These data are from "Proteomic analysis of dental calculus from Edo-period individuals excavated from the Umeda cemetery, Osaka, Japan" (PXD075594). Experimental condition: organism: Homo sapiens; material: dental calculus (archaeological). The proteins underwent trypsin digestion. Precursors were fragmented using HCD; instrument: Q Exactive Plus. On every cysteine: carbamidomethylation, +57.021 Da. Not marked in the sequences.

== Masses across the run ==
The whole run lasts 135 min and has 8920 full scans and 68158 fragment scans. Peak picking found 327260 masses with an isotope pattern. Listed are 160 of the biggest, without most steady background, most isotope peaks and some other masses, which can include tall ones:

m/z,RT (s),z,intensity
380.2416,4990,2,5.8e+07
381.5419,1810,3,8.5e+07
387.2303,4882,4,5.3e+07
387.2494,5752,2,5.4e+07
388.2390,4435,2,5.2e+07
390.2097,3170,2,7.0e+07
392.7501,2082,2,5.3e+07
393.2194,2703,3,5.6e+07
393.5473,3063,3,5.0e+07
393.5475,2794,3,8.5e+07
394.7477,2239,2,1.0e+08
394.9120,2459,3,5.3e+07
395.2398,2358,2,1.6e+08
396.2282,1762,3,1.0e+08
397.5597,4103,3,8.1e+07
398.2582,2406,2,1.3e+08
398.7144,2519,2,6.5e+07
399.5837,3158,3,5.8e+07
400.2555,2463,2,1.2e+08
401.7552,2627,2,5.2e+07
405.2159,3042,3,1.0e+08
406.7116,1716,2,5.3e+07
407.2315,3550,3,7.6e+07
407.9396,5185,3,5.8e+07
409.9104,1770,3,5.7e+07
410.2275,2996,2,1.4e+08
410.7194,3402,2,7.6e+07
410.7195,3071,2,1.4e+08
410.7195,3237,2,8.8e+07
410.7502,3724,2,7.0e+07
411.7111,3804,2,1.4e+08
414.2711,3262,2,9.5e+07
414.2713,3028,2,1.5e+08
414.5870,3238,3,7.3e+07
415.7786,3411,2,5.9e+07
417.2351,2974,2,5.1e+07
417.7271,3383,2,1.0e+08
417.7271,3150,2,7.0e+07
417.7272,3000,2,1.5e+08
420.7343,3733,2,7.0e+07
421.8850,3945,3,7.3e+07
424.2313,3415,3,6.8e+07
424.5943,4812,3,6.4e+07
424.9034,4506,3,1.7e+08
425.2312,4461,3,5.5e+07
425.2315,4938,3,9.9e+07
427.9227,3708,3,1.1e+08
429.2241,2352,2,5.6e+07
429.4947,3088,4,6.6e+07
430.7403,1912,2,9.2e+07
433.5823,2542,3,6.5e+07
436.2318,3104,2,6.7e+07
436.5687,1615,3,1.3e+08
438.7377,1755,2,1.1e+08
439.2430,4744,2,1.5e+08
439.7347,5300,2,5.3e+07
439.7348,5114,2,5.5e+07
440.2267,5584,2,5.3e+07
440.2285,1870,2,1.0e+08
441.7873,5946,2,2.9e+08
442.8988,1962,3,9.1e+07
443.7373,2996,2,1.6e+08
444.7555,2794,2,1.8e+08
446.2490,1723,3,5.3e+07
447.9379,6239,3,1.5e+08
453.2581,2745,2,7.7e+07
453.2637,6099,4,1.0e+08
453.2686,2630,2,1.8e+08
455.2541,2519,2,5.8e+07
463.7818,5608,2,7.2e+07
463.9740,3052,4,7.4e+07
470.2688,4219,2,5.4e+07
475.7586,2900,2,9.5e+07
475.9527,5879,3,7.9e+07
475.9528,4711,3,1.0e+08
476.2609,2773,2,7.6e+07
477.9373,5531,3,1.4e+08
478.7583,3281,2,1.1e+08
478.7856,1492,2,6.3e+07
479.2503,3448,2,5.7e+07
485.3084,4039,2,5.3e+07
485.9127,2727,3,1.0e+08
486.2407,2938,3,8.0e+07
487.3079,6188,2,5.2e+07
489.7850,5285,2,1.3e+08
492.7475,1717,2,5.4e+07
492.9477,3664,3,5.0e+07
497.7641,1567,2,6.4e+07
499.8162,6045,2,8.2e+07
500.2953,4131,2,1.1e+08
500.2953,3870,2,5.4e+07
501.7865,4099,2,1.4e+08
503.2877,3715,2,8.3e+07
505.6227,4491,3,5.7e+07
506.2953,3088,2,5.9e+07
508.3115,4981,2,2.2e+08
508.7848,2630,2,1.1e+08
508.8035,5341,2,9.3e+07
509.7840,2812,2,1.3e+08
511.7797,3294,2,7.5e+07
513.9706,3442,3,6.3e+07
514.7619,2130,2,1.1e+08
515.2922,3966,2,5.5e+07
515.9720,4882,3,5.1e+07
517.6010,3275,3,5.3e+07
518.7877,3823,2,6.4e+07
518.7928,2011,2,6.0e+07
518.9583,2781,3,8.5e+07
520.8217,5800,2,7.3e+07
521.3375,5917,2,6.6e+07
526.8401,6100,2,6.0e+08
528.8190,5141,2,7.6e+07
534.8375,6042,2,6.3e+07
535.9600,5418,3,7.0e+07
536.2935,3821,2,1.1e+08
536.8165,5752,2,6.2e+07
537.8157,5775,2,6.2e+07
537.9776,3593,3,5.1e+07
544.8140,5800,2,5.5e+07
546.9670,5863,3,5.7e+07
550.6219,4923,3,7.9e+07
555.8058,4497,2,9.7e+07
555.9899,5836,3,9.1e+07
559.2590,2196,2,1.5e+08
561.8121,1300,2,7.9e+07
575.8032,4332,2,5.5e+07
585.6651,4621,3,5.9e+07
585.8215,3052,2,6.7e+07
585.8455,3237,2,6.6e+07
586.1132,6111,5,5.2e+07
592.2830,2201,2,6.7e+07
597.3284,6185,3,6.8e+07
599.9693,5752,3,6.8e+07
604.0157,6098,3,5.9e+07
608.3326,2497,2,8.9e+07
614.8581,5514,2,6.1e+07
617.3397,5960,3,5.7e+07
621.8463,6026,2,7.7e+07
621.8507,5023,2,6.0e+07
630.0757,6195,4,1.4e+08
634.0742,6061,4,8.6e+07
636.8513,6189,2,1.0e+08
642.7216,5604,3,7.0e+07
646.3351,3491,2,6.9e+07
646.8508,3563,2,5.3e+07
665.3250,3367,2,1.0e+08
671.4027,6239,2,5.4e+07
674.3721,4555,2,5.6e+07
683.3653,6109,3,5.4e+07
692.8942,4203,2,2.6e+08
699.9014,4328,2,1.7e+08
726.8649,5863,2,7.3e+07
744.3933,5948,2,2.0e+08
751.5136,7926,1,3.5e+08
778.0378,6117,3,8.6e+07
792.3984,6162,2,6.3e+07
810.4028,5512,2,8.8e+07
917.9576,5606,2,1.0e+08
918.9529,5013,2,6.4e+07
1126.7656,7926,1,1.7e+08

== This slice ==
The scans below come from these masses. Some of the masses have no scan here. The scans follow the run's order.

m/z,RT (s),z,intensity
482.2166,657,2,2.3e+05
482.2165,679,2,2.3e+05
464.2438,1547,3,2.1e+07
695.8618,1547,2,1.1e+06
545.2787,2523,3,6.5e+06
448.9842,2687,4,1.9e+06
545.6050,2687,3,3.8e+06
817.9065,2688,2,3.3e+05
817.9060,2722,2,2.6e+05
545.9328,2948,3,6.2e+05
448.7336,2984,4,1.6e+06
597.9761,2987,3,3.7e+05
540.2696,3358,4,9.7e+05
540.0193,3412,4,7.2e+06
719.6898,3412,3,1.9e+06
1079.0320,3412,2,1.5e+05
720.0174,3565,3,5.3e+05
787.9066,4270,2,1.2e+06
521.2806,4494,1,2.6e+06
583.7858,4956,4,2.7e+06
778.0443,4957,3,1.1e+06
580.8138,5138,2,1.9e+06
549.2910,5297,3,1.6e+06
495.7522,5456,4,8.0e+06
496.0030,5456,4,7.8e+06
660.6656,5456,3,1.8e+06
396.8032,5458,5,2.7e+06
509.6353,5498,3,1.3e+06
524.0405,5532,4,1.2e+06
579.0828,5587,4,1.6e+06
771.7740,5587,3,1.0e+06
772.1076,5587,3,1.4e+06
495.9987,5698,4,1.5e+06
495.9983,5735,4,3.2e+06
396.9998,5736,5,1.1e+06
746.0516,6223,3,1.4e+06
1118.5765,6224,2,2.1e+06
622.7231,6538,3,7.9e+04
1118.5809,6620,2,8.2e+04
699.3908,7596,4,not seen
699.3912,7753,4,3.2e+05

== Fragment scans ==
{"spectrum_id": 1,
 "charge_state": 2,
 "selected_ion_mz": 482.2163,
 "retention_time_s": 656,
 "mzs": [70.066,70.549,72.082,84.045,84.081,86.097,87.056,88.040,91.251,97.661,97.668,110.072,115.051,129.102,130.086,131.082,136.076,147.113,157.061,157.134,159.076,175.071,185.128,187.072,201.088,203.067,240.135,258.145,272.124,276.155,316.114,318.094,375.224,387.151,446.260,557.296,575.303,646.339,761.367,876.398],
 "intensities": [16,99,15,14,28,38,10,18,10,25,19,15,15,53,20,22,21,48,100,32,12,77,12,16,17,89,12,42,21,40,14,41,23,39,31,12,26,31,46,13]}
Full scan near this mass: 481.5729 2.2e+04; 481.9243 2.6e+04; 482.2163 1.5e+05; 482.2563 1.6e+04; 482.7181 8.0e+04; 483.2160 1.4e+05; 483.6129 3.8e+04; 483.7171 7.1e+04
Peak assignments: 203.067 b2, 175.071 a2, 129.102 y1-H2O, 147.113 y1, 761.367 y7, 258.145 y2-H2O, 318.094 b3, 276.155 y2, 387.151 int. N(deam)AEA, 446.260 y4, 646.339 y6, 84.081 imm. K-NH3, 575.303 y5, 375.224 y3, 272.124 int. AEA, 130.086 y1-NH3, 88.040 imm. D, 201.088 int. AE, 187.072 int. N(deam)A, 72.082 imm. V, 316.114 int. N(deam)AE, 84.045 imm. E-H2O, 876.398 y8, 159.076 int. N(deam)A-CO, 557.296 y5-H2O
Best candidate: SDN(deam)AEAVEK (0.99)

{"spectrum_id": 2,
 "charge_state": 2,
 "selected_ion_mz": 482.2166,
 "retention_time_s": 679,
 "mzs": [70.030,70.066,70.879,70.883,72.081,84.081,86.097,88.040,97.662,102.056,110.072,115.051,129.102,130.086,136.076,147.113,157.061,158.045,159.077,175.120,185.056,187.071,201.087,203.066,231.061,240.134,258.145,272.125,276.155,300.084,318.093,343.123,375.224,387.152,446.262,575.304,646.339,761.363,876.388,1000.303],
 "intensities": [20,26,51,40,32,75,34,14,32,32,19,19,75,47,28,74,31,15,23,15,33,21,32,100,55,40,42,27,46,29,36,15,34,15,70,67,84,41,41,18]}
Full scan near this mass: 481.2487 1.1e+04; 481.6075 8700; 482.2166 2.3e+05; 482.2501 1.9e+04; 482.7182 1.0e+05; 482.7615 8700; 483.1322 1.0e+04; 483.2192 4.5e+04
Same precursor as scan 1 and at about the same time. Shared peaks include that scan's y1, y2, y3, y4, y5, y6, y7 and y8.
Peak assignments: 203.066 b2, 646.339 y6, 84.081 imm. K-NH3, 129.102 y1-H2O, 147.113 y1, 446.262 y4, 575.304 y5, 231.061 int. DN(deam), 130.086 y1-NH3, 276.155 y2, 258.145 y2-H2O, 761.363 y7, 876.388 y8, 318.093 b3, 375.224 y3, 185.056 b2-H2O, 201.087 int. AE, 72.081 imm. V, 102.056 imm. E, 300.084 b3-H2O, 272.125 int. AEA, 159.077 int. N(deam)A-CO, 187.071 int. N(deam)A, 387.152 int. N(deam)AEA, 88.040 imm. D
Best candidate: SDN(deam)AEAVEK (0.99)

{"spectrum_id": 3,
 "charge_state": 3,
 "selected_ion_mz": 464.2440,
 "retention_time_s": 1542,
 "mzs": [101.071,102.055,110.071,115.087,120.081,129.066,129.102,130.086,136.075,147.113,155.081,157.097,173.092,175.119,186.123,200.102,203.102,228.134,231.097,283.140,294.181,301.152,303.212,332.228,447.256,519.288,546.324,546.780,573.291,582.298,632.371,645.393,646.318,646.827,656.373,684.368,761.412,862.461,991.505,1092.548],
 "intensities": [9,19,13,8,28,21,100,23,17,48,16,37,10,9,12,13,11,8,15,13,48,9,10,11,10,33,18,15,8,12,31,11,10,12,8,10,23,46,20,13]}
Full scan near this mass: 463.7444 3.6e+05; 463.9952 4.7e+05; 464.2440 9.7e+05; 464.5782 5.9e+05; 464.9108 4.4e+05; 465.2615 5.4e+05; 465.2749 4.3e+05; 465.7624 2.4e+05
Peak assignments: 129.102 a2, 147.113 y1, 862.461 y7, 157.097 b2, 519.288 y4, 632.371 y5, 761.412 y6, 130.086 y1-NH3, 129.066 int. GA, 991.505 y8, 102.055 imm. E, 155.081 int. AT-H2O, 231.097 int. TE, 546.780 y9 2+, 1092.548 y9, 200.102 int. GAA, 582.298 y10 2+, 203.102 int. TE-CO, 303.212 y2, 173.092 int. AT, 101.071 int. GA-CO, 301.152 int. GAAT, 573.291 y10-H2O 2+, 228.134 b3
Best candidate: VGAATETEISERK (0.99)

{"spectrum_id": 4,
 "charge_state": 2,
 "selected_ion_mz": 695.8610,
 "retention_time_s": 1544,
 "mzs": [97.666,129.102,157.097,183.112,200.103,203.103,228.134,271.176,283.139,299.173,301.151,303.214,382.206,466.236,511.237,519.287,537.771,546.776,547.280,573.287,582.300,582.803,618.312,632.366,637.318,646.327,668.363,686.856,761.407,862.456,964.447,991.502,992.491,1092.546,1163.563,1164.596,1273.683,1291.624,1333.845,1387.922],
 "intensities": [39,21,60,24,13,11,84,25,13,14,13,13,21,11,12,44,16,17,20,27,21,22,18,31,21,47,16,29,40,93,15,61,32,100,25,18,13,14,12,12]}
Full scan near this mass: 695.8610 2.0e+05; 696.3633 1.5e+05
The same neutral mass as scan 3, in a different charge state and at about the same time. Shared peaks include that scan's y4, y5, y6, y7, y8, y9, y9 2+ and y10 2+.
Peak assignments: 1092.546 y9, 862.456 y7, 228.134 b3, 991.502 y8, 157.097 b2, 646.327 y12 2+, 519.287 y4, 761.407 y6, 632.366 y5, 686.856 precursor-H2O 2+, 573.287 y10-H2O 2+, 271.176 a4, 582.803 y10 2+ 13C, 582.300 y10 2+, 129.102 a2, 382.206 b5-H2O, 637.318 y12-H2O 2+, 547.280 y9 2+ 13C, 546.776 y9 2+, 537.771 y9-H2O 2+, 299.173 b4, 1291.624 y12, 303.214 y2, 301.151 int. GAAT, 200.103 int. GAA
Best candidate: VGAATETEISERK (0.99)

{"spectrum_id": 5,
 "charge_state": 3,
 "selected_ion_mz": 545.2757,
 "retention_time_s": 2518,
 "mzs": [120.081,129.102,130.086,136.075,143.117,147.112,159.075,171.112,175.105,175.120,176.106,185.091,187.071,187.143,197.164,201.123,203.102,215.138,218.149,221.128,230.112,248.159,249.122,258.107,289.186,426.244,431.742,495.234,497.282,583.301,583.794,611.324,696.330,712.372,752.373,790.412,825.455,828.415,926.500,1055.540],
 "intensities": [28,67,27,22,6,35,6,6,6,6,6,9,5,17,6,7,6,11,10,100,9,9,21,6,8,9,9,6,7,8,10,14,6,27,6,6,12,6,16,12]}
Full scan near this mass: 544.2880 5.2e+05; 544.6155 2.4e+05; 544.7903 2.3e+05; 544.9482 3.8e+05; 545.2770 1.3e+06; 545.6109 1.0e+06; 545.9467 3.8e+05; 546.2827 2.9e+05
Peak assignments: 221.128 a2, 129.102 y1-H2O, 147.112 y1, 120.081 imm. F, 712.372 y7, 130.086 y1-NH3, 249.122 b2, 187.143 int. TL-CO, 926.500 y9, 611.324 y6, 1055.540 y10, 825.455 y8, 215.138 int. TL, 218.149 y2, 583.794 y11-NH3 2+, 230.112 int. TQ, 426.244 y4, 185.091 int. TT-H2O, 583.301 y11-H2O 2+, 289.186 y3, 497.282 y5, 201.123 y2-NH3, 258.107 int. QE, 203.102 int. TT, 175.105 int. TT-CO
Best candidate: TFTTQETLTNAHAAK (0.99)

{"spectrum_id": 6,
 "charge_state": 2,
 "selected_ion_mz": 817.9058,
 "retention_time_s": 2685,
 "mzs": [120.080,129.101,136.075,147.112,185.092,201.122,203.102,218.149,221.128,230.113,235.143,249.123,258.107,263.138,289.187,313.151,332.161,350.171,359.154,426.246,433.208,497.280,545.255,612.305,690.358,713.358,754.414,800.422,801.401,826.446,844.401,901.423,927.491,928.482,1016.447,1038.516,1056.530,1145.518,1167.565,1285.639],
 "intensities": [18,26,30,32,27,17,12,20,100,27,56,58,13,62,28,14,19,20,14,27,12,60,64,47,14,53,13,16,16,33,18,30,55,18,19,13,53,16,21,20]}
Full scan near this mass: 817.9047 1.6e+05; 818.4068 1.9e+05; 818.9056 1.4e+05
Relative to scan 5, this peptide measures about 0.99 Da heavier. Shared peaks include scan 5's b2, y1, y2, y3, y4 and y5. Shifted by that mass: that scan's y6 to 612.305, y7 to 713.358, y8 to 826.446, y9 to 927.491, y10 to 1056.530.
Peak assignments: 221.128 a2, 497.280 y5, 249.123 b2, 927.491 y9, 1056.530 y10, 713.358 y7, 612.305 y6, 826.446 y8, 147.112 y1, 289.187 y3, 230.113 int. TQ, 426.246 y4, 185.092 int. TT-H2O, 129.101 y1-H2O, 1167.565 y11-NH3, 218.149 y2, 1285.639 y12, 350.171 b3, 332.161 b3-H2O, 120.080 imm. F, 201.122 y2-NH3, 359.154 int. TQE, 1038.516 y10-H2O, 258.107 int. QE, 203.102 int. TT, 433.208 b4-H2O
Best candidate: TFTTQETLTN(deam)AHAAK (0.99)

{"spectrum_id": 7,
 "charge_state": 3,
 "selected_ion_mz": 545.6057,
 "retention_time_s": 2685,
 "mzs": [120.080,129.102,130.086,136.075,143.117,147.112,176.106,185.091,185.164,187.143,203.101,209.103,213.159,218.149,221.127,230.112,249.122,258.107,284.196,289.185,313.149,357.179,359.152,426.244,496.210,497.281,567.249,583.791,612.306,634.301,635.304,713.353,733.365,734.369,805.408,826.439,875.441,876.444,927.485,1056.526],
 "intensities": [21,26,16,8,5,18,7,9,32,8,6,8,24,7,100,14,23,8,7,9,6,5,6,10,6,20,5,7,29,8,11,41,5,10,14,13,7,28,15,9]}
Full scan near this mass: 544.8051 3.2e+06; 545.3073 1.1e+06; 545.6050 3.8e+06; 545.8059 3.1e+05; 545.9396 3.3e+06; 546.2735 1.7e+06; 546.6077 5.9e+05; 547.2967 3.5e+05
The same neutral mass as scan 6, in a different charge state and at about the same time. The peaks in common include scan 6's y3, y4, y5, y6, y7, y8, y9 and y10.
Peak assignments: 221.127 a2, 713.353 y7, 612.306 y6, 129.102 y1-H2O, 249.122 b2, 120.080 imm. F, 497.281 y5, 147.112 y1, 130.086 y1-NH3, 927.485 y9, 230.112 int. TQ, 826.439 y8, 426.244 y4, 1056.526 y10, 185.091 int. TT-H2O, 289.185 y3, 258.107 int. QE, 209.103 int. AH, 218.149 y2, 583.791 y11-H2O 2+, 359.152 int. TQE, 203.101 int. TT, 357.179 y7 2+
Best candidate: TFTTQETLTN(deam)AHAAK (0.99)

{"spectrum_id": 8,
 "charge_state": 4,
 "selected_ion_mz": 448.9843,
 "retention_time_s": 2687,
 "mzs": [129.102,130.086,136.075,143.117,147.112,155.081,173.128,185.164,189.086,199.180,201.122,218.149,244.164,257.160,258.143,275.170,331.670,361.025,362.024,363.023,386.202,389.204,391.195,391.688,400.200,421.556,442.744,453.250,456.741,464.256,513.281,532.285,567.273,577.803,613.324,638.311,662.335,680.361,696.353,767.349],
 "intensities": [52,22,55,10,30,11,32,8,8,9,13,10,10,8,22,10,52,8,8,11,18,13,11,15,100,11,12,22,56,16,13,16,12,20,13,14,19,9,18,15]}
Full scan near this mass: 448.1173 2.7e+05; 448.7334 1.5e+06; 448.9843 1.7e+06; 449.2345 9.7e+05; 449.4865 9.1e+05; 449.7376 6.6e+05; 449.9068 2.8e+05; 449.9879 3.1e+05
Peak assignments: 400.200 b6 2+, 456.741 b7 2+, 136.075 imm. Y, 129.102 y1-H2O, 331.670 b5 2+, 147.112 y1, 258.143 y2-NH3, 130.086 y1-NH3, 577.803 b9 2+, 662.335 b5, 386.202 y3-H2O, 767.349 y6, 391.688 b6-NH3 2+, 638.311 y5, 613.324 b10 2+, 513.281 b8 2+, 567.273 y4, 391.195 b6-H2O 2+, 275.170 y2, 257.160 y2-H2O
Best candidate: RYRADHLLEAYEQK at M+1 (0.99)

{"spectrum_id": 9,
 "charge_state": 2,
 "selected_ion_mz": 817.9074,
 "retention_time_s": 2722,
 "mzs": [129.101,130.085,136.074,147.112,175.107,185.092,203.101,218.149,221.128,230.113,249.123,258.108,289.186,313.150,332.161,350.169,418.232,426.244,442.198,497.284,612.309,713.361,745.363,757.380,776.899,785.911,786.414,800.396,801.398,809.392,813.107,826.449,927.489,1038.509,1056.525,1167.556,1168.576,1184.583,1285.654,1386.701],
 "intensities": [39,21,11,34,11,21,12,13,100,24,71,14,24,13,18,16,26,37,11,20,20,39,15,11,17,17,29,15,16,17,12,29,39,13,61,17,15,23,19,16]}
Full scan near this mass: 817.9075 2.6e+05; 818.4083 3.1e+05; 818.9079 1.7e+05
The same precursor as scan 6. Shared peaks include scan 6's y4, y5, y6, y7, y8, y9, y10 and y12.
Peak assignments: 221.128 a2, 249.123 b2, 1056.525 y10, 129.101 y1-H2O, 927.489 y9, 713.361 y7, 426.244 y4, 147.112 y1, 826.449 y8, 230.113 int. TQ, 289.186 y3, 1184.583 y11, 130.085 y1-NH3, 185.092 int. TT-H2O, 497.284 y5, 612.309 y6, 1285.654 y12, 332.161 b3-H2O, 1167.556 y11-NH3, 809.392 precursor-NH3 2+, 350.169 b3, 1386.701 y13, 258.108 int. QE, 218.149 y2, 1038.509 y10-H2O, 203.101 int. TT, 175.107 int. TT-CO
Best candidate: TFTTQETLTN(deam)AHAAK (0.99)

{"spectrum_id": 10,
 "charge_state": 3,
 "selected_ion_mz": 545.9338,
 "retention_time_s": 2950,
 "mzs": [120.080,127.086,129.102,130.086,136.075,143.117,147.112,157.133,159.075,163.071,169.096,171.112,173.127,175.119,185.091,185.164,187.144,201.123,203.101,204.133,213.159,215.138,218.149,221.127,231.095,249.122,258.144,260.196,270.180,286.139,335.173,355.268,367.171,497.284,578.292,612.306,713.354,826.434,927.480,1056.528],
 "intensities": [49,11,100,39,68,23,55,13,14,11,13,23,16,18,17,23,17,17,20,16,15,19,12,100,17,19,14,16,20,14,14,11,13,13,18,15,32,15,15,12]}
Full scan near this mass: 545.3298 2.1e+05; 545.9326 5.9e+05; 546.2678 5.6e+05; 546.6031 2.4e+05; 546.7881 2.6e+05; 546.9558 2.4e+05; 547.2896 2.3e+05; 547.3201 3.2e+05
Relative to scan 9, the neutral mass is about 0.98 Da heavier. Shared peaks include that scan's y1, y2, y5, y6, y7, y8, y9 and y10.
Peak assignments: 221.127 a2, 129.102 y1-H2O, 147.112 y1, 120.080 imm. F, 130.086 y1-NH3, 713.354 y7, 203.101 int. TT, 249.122 b2, 215.138 int. TL, 231.095 int. TQ(deam), 187.144 int. TL-CO, 185.091 int. TT-H2O, 201.123 y2-NH3, 927.480 y9, 826.434 y8, 612.306 y6, 497.284 y5, 218.149 y2, 1056.528 y10
Best candidate: TFTTQ(deam)ETLTN(deam)AHAAK (0.90) / TFTTQETLTN(deam)AHAAK at M+1 (0.05)

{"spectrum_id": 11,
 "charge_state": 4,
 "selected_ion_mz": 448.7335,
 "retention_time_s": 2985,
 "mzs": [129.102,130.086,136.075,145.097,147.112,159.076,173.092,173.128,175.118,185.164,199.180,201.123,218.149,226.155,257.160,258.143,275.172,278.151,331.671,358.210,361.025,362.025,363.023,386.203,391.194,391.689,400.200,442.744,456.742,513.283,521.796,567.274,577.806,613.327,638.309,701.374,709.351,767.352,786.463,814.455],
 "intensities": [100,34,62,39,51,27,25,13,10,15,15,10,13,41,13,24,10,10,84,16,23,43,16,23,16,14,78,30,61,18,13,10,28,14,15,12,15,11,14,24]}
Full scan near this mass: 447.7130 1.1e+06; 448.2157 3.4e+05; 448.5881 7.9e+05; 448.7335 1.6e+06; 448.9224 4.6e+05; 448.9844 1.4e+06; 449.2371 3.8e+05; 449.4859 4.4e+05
Peak assignments: 129.102 y1-H2O, 331.671 b5 2+, 400.200 b6 2+, 136.075 imm. Y, 456.742 b7 2+, 147.112 y1, 130.086 y1-NH3, 577.806 b9 2+, 258.143 y2-NH3, 386.203 y3-H2O, 513.283 b8 2+, 391.194 b6-H2O 2+, 638.309 y5, 613.327 b10 2+, 391.689 b6-NH3 2+, 257.160 y2-H2O, 767.352 y6, 567.274 y4, 275.172 y2
Best candidate: RYRADHLLEAYEQK (0.99)

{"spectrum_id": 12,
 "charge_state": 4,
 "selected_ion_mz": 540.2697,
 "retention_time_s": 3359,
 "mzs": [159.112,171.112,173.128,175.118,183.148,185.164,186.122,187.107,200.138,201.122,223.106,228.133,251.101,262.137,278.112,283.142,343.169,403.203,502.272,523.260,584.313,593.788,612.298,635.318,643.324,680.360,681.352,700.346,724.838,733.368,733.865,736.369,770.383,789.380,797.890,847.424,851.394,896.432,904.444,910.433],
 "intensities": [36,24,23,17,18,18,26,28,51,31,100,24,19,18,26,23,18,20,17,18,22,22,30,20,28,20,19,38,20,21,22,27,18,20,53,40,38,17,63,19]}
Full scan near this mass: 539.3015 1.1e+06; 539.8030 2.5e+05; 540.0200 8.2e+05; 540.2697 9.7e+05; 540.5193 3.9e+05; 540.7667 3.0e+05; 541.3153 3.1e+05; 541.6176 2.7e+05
Peak assignments: 904.444 y15 2+, 797.890 y13 2+, 847.424 y14 2+, 159.112 a2, 187.107 b2, 733.865 y12 2+ 13C, 733.368 y12 2+, 789.380 y13-NH3 2+, 262.137 y2
Best candidate: VSYNVEATRVEQRTDFDK at M+1 (0.90)

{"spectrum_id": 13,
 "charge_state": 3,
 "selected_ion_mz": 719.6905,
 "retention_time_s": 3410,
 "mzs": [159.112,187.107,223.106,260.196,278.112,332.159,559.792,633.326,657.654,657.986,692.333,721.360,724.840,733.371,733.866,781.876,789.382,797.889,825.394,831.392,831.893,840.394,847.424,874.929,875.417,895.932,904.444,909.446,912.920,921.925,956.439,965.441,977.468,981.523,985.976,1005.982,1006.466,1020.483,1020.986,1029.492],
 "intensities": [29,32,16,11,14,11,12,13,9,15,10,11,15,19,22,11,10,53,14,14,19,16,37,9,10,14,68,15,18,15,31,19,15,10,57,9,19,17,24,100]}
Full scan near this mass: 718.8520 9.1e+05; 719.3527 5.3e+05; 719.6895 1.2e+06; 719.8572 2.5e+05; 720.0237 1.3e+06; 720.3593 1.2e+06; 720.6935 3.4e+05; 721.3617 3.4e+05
Peak assignments: 1029.492 y17 2+, 904.444 y15 2+, 985.976 y16 2+, 797.889 y13 2+, 847.424 y14 2+, 187.107 b2, 159.112 a2, 1020.986 y17-NH3 2+, 733.371 y12 2+, 657.986 y16 3+ 13C, 909.446 y7, 977.468 y16-NH3 2+, 895.932 y15-NH3 2+, 278.112 int. YN, 332.159 b3-H2O, 789.382 y13-NH3 2+, 1005.982 b17 2+, 874.929 b15 2+, 657.654 y16 3+
Best candidate: VSYNVEATRVEQRTDFDK (0.99)

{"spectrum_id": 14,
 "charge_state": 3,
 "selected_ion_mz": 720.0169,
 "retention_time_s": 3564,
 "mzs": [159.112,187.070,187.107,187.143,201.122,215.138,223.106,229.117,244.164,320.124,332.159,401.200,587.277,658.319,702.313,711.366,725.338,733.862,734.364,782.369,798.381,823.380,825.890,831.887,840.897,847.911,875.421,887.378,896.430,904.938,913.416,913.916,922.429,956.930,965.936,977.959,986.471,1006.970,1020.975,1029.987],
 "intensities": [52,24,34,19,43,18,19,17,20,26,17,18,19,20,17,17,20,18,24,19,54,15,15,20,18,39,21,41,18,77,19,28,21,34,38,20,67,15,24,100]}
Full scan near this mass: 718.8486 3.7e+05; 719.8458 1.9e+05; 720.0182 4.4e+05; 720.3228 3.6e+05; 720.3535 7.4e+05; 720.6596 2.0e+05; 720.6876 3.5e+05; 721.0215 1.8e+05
Peak assignments: 1029.987 y17 2+, 904.938 y15 2+, 986.471 y16 2+, 798.381 y13 2+, 159.112 a2, 201.122 int. VE-CO, 847.911 y14 2+, 187.107 b2, 734.364 y12 2+ 13C, 1020.975 y17-H2O 2+, 875.421 b15 2+, 977.959 y16-NH3 2+, 401.200 int. VEAT, 896.430 y15-NH3 2+, 733.862 y12 2+, 229.117 int. VE, 332.159 b3-H2O
Best candidate: VSYNVEATRVEQ(deam)RTDFDK (0.40)

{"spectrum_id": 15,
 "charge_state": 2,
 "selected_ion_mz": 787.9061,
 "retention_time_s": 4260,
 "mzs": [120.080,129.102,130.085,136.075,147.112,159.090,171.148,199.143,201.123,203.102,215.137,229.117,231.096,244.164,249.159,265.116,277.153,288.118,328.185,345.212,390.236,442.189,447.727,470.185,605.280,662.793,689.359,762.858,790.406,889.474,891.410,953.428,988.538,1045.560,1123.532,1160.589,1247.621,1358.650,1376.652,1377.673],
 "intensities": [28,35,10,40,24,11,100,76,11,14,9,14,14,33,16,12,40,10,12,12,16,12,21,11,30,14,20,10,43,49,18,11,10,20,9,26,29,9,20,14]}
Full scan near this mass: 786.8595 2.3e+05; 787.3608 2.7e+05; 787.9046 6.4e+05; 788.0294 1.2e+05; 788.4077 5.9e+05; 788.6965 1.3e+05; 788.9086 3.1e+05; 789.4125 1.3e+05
Peak assignments: 171.148 a2, 199.143 b2, 889.474 y8, 790.406 y7, 129.102 y1-H2O, 244.164 y2, 1247.621 y12, 1160.589 y11, 147.112 y1, 1376.652 y13, 1045.560 y10, 689.359 y6, 229.117 int. VE, 328.185 b3, 345.212 y3, 159.090 imm. W, 201.123 int. VT, 988.538 y9, 130.085 y1-NH3, 1358.650 y13-H2O
Best candidate: VVESDGVVTGTWTPK (0.99)

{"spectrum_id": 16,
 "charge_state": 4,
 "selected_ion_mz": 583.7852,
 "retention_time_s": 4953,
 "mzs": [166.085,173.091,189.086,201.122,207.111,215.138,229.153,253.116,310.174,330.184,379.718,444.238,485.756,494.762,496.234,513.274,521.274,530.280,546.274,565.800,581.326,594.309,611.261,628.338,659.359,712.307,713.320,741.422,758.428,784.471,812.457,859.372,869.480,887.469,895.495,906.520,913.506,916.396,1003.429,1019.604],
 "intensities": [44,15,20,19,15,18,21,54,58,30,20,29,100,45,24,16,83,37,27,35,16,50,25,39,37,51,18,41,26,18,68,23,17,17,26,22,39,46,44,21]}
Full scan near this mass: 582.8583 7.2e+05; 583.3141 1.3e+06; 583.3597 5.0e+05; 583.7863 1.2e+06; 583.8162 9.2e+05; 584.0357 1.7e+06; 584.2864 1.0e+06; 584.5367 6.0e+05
Peak assignments: 485.756 b9-H2O 2+, 521.274 b10-H2O 2+, 310.174 y2, 712.307 y6, 594.309 b12 2+, 916.396 y8, 494.762 b9 2+, 1003.429 y9, 659.359 b6, 530.280 b10 2+, 565.800 b11 2+, 330.184 b6 2+, 444.238 b8 2+, 546.274 b5, 758.428 b7, 611.261 y5, 496.234 y4, 859.372 y7, 379.718 b7 2+, 215.138 int. TI, 887.469 b8, 173.091 int. TA
Best candidate: HGHTILVETAAGAASGFTDADYK (0.99)
Likely also present: SGRVVELATSF/2 at m/z 583.31, with 166.085 y1, 253.116 y2, 628.338 b6, 741.422 b7, 812.457 b8, 913.506 b9

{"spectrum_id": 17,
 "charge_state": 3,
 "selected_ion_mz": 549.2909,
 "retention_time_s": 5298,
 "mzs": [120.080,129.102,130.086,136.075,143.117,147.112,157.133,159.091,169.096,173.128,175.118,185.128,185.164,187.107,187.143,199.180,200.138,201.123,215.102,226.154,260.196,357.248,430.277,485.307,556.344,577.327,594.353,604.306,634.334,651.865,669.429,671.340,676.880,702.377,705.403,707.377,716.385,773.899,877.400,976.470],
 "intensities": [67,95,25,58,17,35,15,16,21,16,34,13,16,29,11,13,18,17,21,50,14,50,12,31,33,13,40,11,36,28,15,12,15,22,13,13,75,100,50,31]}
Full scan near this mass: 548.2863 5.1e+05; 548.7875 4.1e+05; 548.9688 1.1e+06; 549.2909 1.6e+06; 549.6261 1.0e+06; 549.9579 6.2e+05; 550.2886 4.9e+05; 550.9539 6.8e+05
Peak assignments: 773.899 y15 2+, 716.385 y14 2+, 120.080 imm. F, 594.353 y12 2+, 175.118 y1, 187.107 a2, 651.865 y13 2+, 215.102 b2, 705.403 y7, 707.377 y14-H2O 2+, 430.277 y4
Best candidate: VDEDALRAAGAFGVVR (0.90)

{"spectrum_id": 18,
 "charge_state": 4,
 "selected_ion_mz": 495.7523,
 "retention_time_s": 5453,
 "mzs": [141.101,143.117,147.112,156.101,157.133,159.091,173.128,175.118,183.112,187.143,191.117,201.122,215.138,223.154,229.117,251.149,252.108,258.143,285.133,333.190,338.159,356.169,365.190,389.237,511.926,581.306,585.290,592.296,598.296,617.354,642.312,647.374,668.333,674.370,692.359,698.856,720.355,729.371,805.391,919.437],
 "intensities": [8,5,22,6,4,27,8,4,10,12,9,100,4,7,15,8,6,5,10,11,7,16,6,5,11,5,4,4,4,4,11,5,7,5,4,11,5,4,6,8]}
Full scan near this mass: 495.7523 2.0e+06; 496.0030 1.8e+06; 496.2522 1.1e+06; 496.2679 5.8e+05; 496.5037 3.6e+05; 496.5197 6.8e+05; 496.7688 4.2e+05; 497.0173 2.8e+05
Peak assignments: 201.122 a2, 159.091 imm. W, 147.112 y1, 356.169 int. AFH, 229.117 b2, 511.926 y13 3+, 698.856 y12 2+, 642.312 y11 2+, 333.190 y2, 285.133 int. FH, 251.149 int. HL, 919.437 y7, 668.333 y5, 223.154 int. HL-CO, 252.108 int. NH, 365.190 int. HIN, 805.391 y6, 581.306 y4, 585.290 y9 2+
Best candidate: DLAFHLGGHINHSTFWK (0.99)

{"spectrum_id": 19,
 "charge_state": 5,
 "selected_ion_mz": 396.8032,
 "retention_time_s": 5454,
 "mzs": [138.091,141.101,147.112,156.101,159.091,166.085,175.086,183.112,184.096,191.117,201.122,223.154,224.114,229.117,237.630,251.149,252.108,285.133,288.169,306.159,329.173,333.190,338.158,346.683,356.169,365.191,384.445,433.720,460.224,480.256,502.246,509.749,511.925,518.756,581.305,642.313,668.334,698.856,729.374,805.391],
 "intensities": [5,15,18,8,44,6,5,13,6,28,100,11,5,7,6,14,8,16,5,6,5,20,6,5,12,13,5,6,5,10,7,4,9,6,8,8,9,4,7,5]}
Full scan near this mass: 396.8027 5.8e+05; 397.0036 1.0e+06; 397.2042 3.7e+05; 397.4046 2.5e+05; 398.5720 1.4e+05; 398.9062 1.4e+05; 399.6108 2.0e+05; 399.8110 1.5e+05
The same neutral mass as scan 18, in a different charge state and at about the same time. The peaks in common include that scan's y1, y2, y4, y5, y6, y11 2+, y12 2+ and y13 3+.
Peak assignments: 201.122 a2, 159.091 imm. W, 333.190 y2, 147.112 y1, 285.133 int. FH, 251.149 int. HL, 365.191 int. HIN, 356.169 int. AFH, 223.154 int. HL-CO, 480.256 y3, 511.925 y13 3+, 668.334 y5, 252.108 int. NH, 581.305 y4, 642.313 y11 2+, 502.246 int. HINH, 229.117 b2, 224.114 int. NH-CO, 460.224 y7 2+, 805.391 y6, 698.856 y12 2+
Best candidate: DLAFHLGGHINHSTFWK (0.99)

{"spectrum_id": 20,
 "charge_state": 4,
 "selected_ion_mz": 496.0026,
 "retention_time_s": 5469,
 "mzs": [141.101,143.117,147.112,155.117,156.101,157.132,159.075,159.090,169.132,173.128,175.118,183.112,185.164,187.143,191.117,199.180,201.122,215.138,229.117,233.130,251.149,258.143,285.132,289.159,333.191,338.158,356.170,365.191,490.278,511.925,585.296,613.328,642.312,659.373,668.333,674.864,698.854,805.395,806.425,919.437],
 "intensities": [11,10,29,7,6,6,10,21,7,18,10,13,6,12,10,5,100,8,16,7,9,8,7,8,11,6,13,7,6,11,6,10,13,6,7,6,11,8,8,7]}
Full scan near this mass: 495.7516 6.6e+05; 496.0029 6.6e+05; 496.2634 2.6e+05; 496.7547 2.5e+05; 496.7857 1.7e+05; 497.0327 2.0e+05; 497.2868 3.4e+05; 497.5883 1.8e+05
Peak assignments: 201.122 a2, 147.112 y1, 159.090 imm. W, 229.117 b2, 356.170 int. AFH, 642.312 y11 2+, 698.854 y12 2+, 333.191 y2, 511.925 y13 3+, 251.149 int. HL, 805.395 y6, 285.132 int. FH, 365.191 int. HIN, 668.333 y5, 919.437 y7, 585.296 y9 2+
Best candidate: DLAFHLGGHINHSTFWK at M+1 (0.99)

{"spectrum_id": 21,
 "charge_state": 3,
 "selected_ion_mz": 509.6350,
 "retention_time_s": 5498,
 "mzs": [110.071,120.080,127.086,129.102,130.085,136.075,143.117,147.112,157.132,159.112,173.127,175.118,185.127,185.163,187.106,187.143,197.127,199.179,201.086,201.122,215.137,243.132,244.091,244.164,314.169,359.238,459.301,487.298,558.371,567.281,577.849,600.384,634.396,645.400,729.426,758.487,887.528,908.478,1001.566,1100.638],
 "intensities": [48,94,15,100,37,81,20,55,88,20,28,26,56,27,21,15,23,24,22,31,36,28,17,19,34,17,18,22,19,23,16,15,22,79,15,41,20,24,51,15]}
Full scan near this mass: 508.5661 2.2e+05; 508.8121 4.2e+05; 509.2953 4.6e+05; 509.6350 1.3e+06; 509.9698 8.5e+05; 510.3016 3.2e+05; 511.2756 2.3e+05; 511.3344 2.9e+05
Peak assignments: 129.102 y1-H2O, 157.132 a2, 645.400 y6, 185.127 b2, 147.112 y1, 1001.566 y9, 758.487 y7, 130.085 y1-NH3, 314.169 b3, 187.106 y2-NH3, 887.528 y8, 558.371 y5, 459.301 y4, 1100.638 y10
Best candidate: LAELVNELSVVRGK (0.99)

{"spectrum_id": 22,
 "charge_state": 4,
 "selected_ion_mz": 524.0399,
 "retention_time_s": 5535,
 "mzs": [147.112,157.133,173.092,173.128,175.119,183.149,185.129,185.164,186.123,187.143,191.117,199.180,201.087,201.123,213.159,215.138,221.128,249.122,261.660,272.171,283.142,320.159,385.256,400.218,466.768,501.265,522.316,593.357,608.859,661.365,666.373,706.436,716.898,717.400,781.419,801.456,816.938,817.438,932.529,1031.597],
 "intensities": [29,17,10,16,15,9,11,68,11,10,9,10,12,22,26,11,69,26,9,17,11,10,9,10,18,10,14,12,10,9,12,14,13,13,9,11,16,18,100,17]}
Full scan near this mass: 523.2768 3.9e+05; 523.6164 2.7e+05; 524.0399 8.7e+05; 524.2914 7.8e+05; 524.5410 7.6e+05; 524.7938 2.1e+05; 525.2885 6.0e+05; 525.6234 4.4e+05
Peak assignments: 932.529 y8, 221.128 int. TF-CO, 185.164 a2, 249.122 int. TF, 213.159 b2, 201.123 int. VT, 817.438 y15 2+ 13C, 466.768 y8 2+, 272.171 y2, 157.133 int. LA-CO, 1031.597 y9, 816.938 y15 2+, 173.128 int. VT-CO, 175.119 y1, 522.316 y4, 706.436 y6, 717.400 y13 2+ 13C, 716.898 y13 2+, 201.087 int. AE, 666.373 y12 2+, 186.123 int. GK, 185.129 int. LA, 173.092 int. AE-CO, 320.159 int. TFA, 400.218 int. DGKV, 608.859 y11 2+, 781.419 y14 2+, 385.256 y3, 661.365 int. PELAHI, 261.660 y4 2+
Best candidate: IVTFAETDGKVPELAHIPR (0.99)

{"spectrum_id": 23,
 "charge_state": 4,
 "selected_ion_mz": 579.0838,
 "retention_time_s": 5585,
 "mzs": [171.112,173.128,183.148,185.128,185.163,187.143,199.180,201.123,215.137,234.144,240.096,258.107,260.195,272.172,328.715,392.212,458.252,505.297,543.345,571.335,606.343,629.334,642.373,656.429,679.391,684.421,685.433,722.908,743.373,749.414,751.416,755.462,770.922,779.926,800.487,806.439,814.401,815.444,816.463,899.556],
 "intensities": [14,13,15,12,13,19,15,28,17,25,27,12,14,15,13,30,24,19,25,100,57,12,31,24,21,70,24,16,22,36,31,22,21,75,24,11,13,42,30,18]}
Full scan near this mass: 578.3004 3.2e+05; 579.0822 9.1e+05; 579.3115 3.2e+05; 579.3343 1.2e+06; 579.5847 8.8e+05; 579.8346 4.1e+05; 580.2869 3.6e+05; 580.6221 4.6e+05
Peak assignments: 571.335 b5, 779.926 y16 2+, 684.421 b6, 606.343 y6, 815.444 y17 2+, 749.414 b15 2+, 642.373 y12-NH3 2+, 751.416 y15 2+, 392.212 y4, 543.345 a5, 234.144 y2, 656.429 a6, 458.252 b4, 755.462 b7, 679.391 y13 2+, 770.922 y16-H2O 2+, 187.143 int. IT-CO, 505.297 y5, 215.137 int. IT, 722.908 y14 2+, 171.112 int. GI, 185.128 int. LA, 806.439 y17-H2O 2+
Best candidate: MRGIILAGGSGTRLNPITLGTSK (0.99)

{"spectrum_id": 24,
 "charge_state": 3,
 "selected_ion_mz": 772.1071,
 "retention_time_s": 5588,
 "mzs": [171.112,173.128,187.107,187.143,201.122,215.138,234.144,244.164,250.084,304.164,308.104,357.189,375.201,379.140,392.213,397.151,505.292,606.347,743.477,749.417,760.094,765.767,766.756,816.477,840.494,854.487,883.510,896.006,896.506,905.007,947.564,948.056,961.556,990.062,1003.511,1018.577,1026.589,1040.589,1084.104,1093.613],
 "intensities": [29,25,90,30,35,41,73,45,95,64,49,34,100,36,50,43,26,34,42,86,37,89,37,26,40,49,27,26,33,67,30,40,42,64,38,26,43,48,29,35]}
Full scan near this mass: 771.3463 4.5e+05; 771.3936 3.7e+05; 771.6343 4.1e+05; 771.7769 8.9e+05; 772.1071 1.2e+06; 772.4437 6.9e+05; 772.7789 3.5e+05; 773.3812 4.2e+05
Peak assignments: 765.767 precursor-H2O 3+, 749.417 b15 2+, 234.144 y2, 905.007 b18 2+, 990.062 b20 2+, 392.213 y4, 854.487 b17 2+, 1040.589 b21 2+, 1026.589 y10-NH3, 961.556 b19 2+, 215.138 int. IT, 606.347 y6, 896.506 b18-NH3 2+, 187.143 int. IT-CO, 1084.104 b22 2+, 171.112 int. GI, 505.292 y5, 896.006 b18-H2O 2+, 816.477 y8
Best candidate: MRGIILAGGSGTRLNPITLGTSK at M+1 (0.90)

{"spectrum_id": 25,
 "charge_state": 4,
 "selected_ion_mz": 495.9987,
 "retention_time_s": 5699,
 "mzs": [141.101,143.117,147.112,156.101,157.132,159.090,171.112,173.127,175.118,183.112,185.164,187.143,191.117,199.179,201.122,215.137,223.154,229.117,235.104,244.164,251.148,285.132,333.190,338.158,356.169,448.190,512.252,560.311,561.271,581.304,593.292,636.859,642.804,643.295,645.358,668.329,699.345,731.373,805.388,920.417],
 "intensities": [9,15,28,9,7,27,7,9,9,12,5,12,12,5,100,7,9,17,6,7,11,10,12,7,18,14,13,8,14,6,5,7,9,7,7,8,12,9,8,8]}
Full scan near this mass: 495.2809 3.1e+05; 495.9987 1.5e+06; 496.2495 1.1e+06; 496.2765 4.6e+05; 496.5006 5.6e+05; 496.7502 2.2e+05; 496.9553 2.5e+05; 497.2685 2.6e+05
Against scan 18, this peptide measures about 0.99 Da heavier. Shared peaks include scan 18's b2, y1, y2, y4, y5 and y6. Shifted by that mass, divided by the ion's charge: that scan's y7 to 920.417, y11 2+ to 642.804, y12 2+ to 699.345, y13 3+ to 512.252.
Peak assignments: 201.122 a2, 147.112 y1, 159.090 imm. W, 356.169 int. AFH, 229.117 b2, 143.117 int. LG-CO, 561.271 y14 3+, 512.252 y13 3+, 699.345 y12 2+, 333.190 y2, 251.148 int. HL, 285.132 int. FH, 223.154 int. HL-CO, 642.804 y11 2+, 805.388 y6, 668.329 y5, 920.417 y7, 171.112 int. LG, 581.304 y4
Best candidate: DLAFHLGGHIN(deam)HSTFWK (0.98)

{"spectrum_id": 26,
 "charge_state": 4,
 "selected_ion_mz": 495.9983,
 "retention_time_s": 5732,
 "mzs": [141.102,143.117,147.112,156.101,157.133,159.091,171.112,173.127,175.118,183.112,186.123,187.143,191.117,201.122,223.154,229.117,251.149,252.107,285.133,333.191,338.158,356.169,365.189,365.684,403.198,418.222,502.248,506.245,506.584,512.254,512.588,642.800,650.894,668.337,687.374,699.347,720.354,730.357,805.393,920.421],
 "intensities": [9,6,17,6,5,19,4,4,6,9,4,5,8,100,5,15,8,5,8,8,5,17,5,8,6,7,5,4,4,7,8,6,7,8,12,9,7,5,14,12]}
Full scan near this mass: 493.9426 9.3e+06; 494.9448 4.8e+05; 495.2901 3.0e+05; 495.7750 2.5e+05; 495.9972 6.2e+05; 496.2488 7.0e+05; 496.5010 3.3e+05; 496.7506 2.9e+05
The same precursor as scan 25. Recurring here: that scan's y1, y2, y5, y6, y7, y11 2+, y12 2+ and y13 3+.
Peak assignments: 201.122 a2, 159.091 imm. W, 147.112 y1, 356.169 int. AFH, 229.117 b2, 805.393 y6, 920.421 y7, 699.347 y12 2+, 333.191 y2, 668.337 y5, 285.133 int. FH, 512.588 y13 3+ 13C, 251.149 int. HL, 512.254 y13 3+, 403.198 y6 2+, 143.117 int. LG-CO, 642.800 y11 2+, 223.154 int. HL-CO, 365.189 int. HLGG, 252.107 int. GGH, 171.112 int. LG
Best candidate: DLAFHLGGHIN(deam)HSTFWK (0.98)

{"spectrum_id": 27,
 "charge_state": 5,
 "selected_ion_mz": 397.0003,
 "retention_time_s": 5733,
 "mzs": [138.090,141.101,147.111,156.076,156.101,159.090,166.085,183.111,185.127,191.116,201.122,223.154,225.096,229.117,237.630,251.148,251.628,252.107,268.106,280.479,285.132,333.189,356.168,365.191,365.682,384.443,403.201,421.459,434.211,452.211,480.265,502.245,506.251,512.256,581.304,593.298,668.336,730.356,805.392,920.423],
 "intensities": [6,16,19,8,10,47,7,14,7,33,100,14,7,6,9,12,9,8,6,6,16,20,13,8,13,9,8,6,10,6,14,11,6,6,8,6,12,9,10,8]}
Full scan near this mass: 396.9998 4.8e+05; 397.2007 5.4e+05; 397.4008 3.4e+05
The same neutral mass as scan 25, at another charge. Shared peaks include that scan's b2, y1, y2, y4, y5, y6, y7 and y13 3+.
Peak assignments: 201.122 a2, 159.090 imm. W, 333.189 y2, 147.111 y1, 285.132 int. FH, 223.154 int. HL-CO, 356.168 int. AFH, 251.148 int. HL, 668.336 y5, 805.392 y6, 365.191 int. HLGG, 252.107 int. GGH, 403.201 y6 2+, 581.304 y4, 920.423 y7, 185.127 int. LA, 225.096 int. HS, 229.117 b2, 512.256 y13 3+
Best candidate: DLAFHLGGHIN(deam)HSTFWK (0.95)

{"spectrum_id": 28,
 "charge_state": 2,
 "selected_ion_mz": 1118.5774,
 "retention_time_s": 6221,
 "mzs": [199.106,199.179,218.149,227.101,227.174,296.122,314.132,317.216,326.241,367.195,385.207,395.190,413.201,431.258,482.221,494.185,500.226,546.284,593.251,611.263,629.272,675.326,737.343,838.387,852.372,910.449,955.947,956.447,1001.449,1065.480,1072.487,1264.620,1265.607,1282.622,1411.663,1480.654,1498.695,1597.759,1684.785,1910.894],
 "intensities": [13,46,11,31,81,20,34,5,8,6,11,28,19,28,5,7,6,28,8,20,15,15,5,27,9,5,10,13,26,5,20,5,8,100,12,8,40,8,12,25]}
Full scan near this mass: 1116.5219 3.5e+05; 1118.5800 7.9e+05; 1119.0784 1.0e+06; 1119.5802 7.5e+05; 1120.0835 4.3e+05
Peak assignments: 1282.622 y11, 227.174 b2, 199.179 a2, 1498.695 y13, 314.132 int. PES, 227.101 int. PE, 546.284 y5, 431.258 y4, 838.387 y7, 1001.449 y8, 1910.894 y17, 1072.487 y9, 296.122 int. PES-H2O, 413.201 int. VPES, 629.272 int. PESVSE, 675.326 y6, 956.447 y17 2+ 13C, 199.106 int. PE-CO, 1411.663 y12, 1684.785 y15, 218.149 y2, 955.947 y17 2+, 326.241 b3, 1597.759 y14, 1265.607 y11-NH3, 737.343 int. PLAYYE, 1264.620 y11-H2O, 317.216 y3
Best candidate: IIVPESVSEPLAYYEN(deam)NVAK (0.95)

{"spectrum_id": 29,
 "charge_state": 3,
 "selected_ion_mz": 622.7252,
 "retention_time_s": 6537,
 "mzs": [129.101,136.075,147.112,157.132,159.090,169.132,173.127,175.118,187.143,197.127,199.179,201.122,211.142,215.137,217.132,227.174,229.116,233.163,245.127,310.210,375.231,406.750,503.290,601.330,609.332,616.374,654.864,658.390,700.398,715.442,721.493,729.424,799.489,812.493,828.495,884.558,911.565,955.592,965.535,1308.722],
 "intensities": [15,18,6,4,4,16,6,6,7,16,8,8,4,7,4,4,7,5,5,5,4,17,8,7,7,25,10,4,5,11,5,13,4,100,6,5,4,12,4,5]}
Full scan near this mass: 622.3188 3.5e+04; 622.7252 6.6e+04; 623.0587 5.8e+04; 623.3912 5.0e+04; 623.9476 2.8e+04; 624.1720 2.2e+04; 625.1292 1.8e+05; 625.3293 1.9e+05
Peak assignments: 812.493 y7, 616.374 y5, 136.075 imm. Y, 406.750 y7 2+, 169.132 b3-H2O 2+, 197.127 int. VP, 955.592 b9, 715.442 y6, 199.179 a2, 503.290 y4, 201.122 int. LS, 601.330 int. PLVGYA, 173.127 int. LS-CO, 175.118 y1, 310.210 int. PLV, 884.558 b8, 721.493 b7, 227.174 b2, 911.565 y8, 375.231 y3, 211.142 int. PL
Best candidate: IIKPLVGYAVPVIQLSR (0.99)

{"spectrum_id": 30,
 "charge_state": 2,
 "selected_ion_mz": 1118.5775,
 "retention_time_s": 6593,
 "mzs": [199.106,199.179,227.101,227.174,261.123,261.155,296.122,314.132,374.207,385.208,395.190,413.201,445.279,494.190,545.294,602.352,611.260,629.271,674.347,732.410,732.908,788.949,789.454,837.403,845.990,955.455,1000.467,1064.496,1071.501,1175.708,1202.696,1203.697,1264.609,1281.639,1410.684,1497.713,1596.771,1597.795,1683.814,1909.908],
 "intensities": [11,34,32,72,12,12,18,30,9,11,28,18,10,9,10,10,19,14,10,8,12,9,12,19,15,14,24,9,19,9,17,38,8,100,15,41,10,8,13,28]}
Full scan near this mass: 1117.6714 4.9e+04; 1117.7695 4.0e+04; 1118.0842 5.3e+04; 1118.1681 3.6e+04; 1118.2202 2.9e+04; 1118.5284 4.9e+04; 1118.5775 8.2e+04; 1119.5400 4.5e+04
Peak assignments: 1281.639 y11, 227.174 b2, 1497.713 y13, 199.179 a2, 227.101 int. PE, 314.132 int. PES, 1909.908 y17, 1000.467 y8, 837.403 y7, 1071.501 y9, 296.122 int. PES-H2O, 413.201 int. VPES, 1410.684 y12, 955.455 y17 2+, 629.271 int. PESVSE, 1683.814 y15, 199.106 int. PE-CO, 674.347 y6, 1596.771 y14, 1264.609 y11-NH3
Best candidate: IIVPESVSEPLAYYENNVAK at M+1 (0.99)

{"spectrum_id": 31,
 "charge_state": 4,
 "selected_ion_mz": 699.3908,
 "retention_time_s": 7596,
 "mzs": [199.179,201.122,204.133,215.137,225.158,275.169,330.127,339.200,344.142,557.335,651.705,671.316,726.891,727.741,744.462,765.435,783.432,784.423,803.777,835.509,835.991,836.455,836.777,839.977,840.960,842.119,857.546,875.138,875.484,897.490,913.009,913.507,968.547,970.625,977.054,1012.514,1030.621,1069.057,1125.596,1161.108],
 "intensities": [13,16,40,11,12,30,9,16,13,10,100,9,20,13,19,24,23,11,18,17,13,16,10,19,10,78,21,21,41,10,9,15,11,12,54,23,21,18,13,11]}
Peak assignments: 651.705 y18 3+, 842.119 y23 3+, 977.054 y18 2+, 204.133 y2, 275.169 y3, 765.435 y21 3+, 875.138 y24 3+, 803.777 y22 3+, 201.122 int. LS, 727.741 y20 3+, 344.142 int. DDI, 968.547 y18-NH3 2+, 557.335 y15 3+, 330.127 int. VDD
Best candidate: GLVDDIIDPADTRREIALSLELLAGK at M+1 (0.65)

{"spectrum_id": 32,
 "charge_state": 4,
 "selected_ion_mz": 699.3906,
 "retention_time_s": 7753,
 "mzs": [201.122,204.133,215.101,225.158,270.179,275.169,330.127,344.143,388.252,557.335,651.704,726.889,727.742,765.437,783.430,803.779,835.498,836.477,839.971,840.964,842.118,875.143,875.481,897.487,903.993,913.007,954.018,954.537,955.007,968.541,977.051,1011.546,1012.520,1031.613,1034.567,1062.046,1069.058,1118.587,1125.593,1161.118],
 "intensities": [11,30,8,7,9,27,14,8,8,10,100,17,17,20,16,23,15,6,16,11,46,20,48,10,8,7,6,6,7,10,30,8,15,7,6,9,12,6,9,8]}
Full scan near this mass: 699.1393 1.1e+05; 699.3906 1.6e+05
Peak assignments: 651.704 y18 3+, 875.481 y24 3+ 13C, 842.118 y23 3+, 977.051 y18 2+, 204.133 y2, 275.169 y3, 803.779 y22 3+, 875.143 y24 3+, 765.437 y21 3+, 727.742 y20 3+, 835.498 y15 2+, 330.127 int. VDD, 201.122 int. LS, 557.335 y15 3+, 968.541 y18-NH3 2+, 270.179 b3, 344.143 int. DDI, 215.101 int. VD, 388.252 y4, 1034.567 y19 2+
Best candidate: GLVDDIIDPADTRREIALSLELLAGK at M+1 (0.90)

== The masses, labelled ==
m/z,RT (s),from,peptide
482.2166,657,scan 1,SDN(deam)AEAVEK
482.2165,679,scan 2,SDN(deam)AEAVEK
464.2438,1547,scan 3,VGAATETEISERK
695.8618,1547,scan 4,VGAATETEISERK
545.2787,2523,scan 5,TFTTQETLTNAHAAK
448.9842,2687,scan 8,RYRADHLLEAYEQK at M+1
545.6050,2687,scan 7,TFTTQETLTN(deam)AHAAK
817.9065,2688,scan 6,TFTTQETLTN(deam)AHAAK
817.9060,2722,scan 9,TFTTQETLTN(deam)AHAAK
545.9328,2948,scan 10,TFTTQ(deam)ETLTN(deam)AHAAK
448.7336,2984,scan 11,RYRADHLLEAYEQK
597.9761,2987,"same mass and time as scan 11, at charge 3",RYRADHLLEAYEQK
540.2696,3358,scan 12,VSYNVEATRVEQRTDFDK at M+1
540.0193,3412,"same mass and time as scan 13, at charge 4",VSYNVEATRVEQRTDFDK
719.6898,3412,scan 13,VSYNVEATRVEQRTDFDK
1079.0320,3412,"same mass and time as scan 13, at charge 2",VSYNVEATRVEQRTDFDK
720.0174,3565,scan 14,VSYNVEATRVEQ(deam)RTDFDK (only a guess)
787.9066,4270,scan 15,VVESDGVVTGTWTPK
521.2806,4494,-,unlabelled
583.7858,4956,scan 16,HGHTILVETAAGAASGFTDADYK
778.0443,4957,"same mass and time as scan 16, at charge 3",HGHTILVETAAGAASGFTDADYK
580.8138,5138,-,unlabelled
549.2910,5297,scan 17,VDEDALRAAGAFGVVR
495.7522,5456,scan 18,DLAFHLGGHINHSTFWK
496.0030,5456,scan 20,DLAFHLGGHINHSTFWK at M+1
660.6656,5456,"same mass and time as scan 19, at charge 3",DLAFHLGGHINHSTFWK
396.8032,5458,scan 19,DLAFHLGGHINHSTFWK
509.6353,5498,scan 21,LAELVNELSVVRGK
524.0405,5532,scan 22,IVTFAETDGKVPELAHIPR
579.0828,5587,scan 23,MRGIILAGGSGTRLNPITLGTSK
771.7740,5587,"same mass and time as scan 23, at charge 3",MRGIILAGGSGTRLNPITLGTSK
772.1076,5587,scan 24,MRGIILAGGSGTRLNPITLGTSK at M+1
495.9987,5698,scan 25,DLAFHLGGHIN(deam)HSTFWK
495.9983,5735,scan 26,DLAFHLGGHIN(deam)HSTFWK
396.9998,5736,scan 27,DLAFHLGGHIN(deam)HSTFWK
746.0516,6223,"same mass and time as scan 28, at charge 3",IIVPESVSEPLAYYEN(deam)NVAK
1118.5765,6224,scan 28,IIVPESVSEPLAYYEN(deam)NVAK
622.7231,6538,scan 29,IIKPLVGYAVPVIQLSR
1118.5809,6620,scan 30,IIVPESVSEPLAYYENNVAK at M+1
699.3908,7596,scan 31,GLVDDIIDPADTRREIALSLELLAGK at M+1 (uncertain)
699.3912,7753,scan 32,GLVDDIIDPADTRREIALSLELLAGK at M+1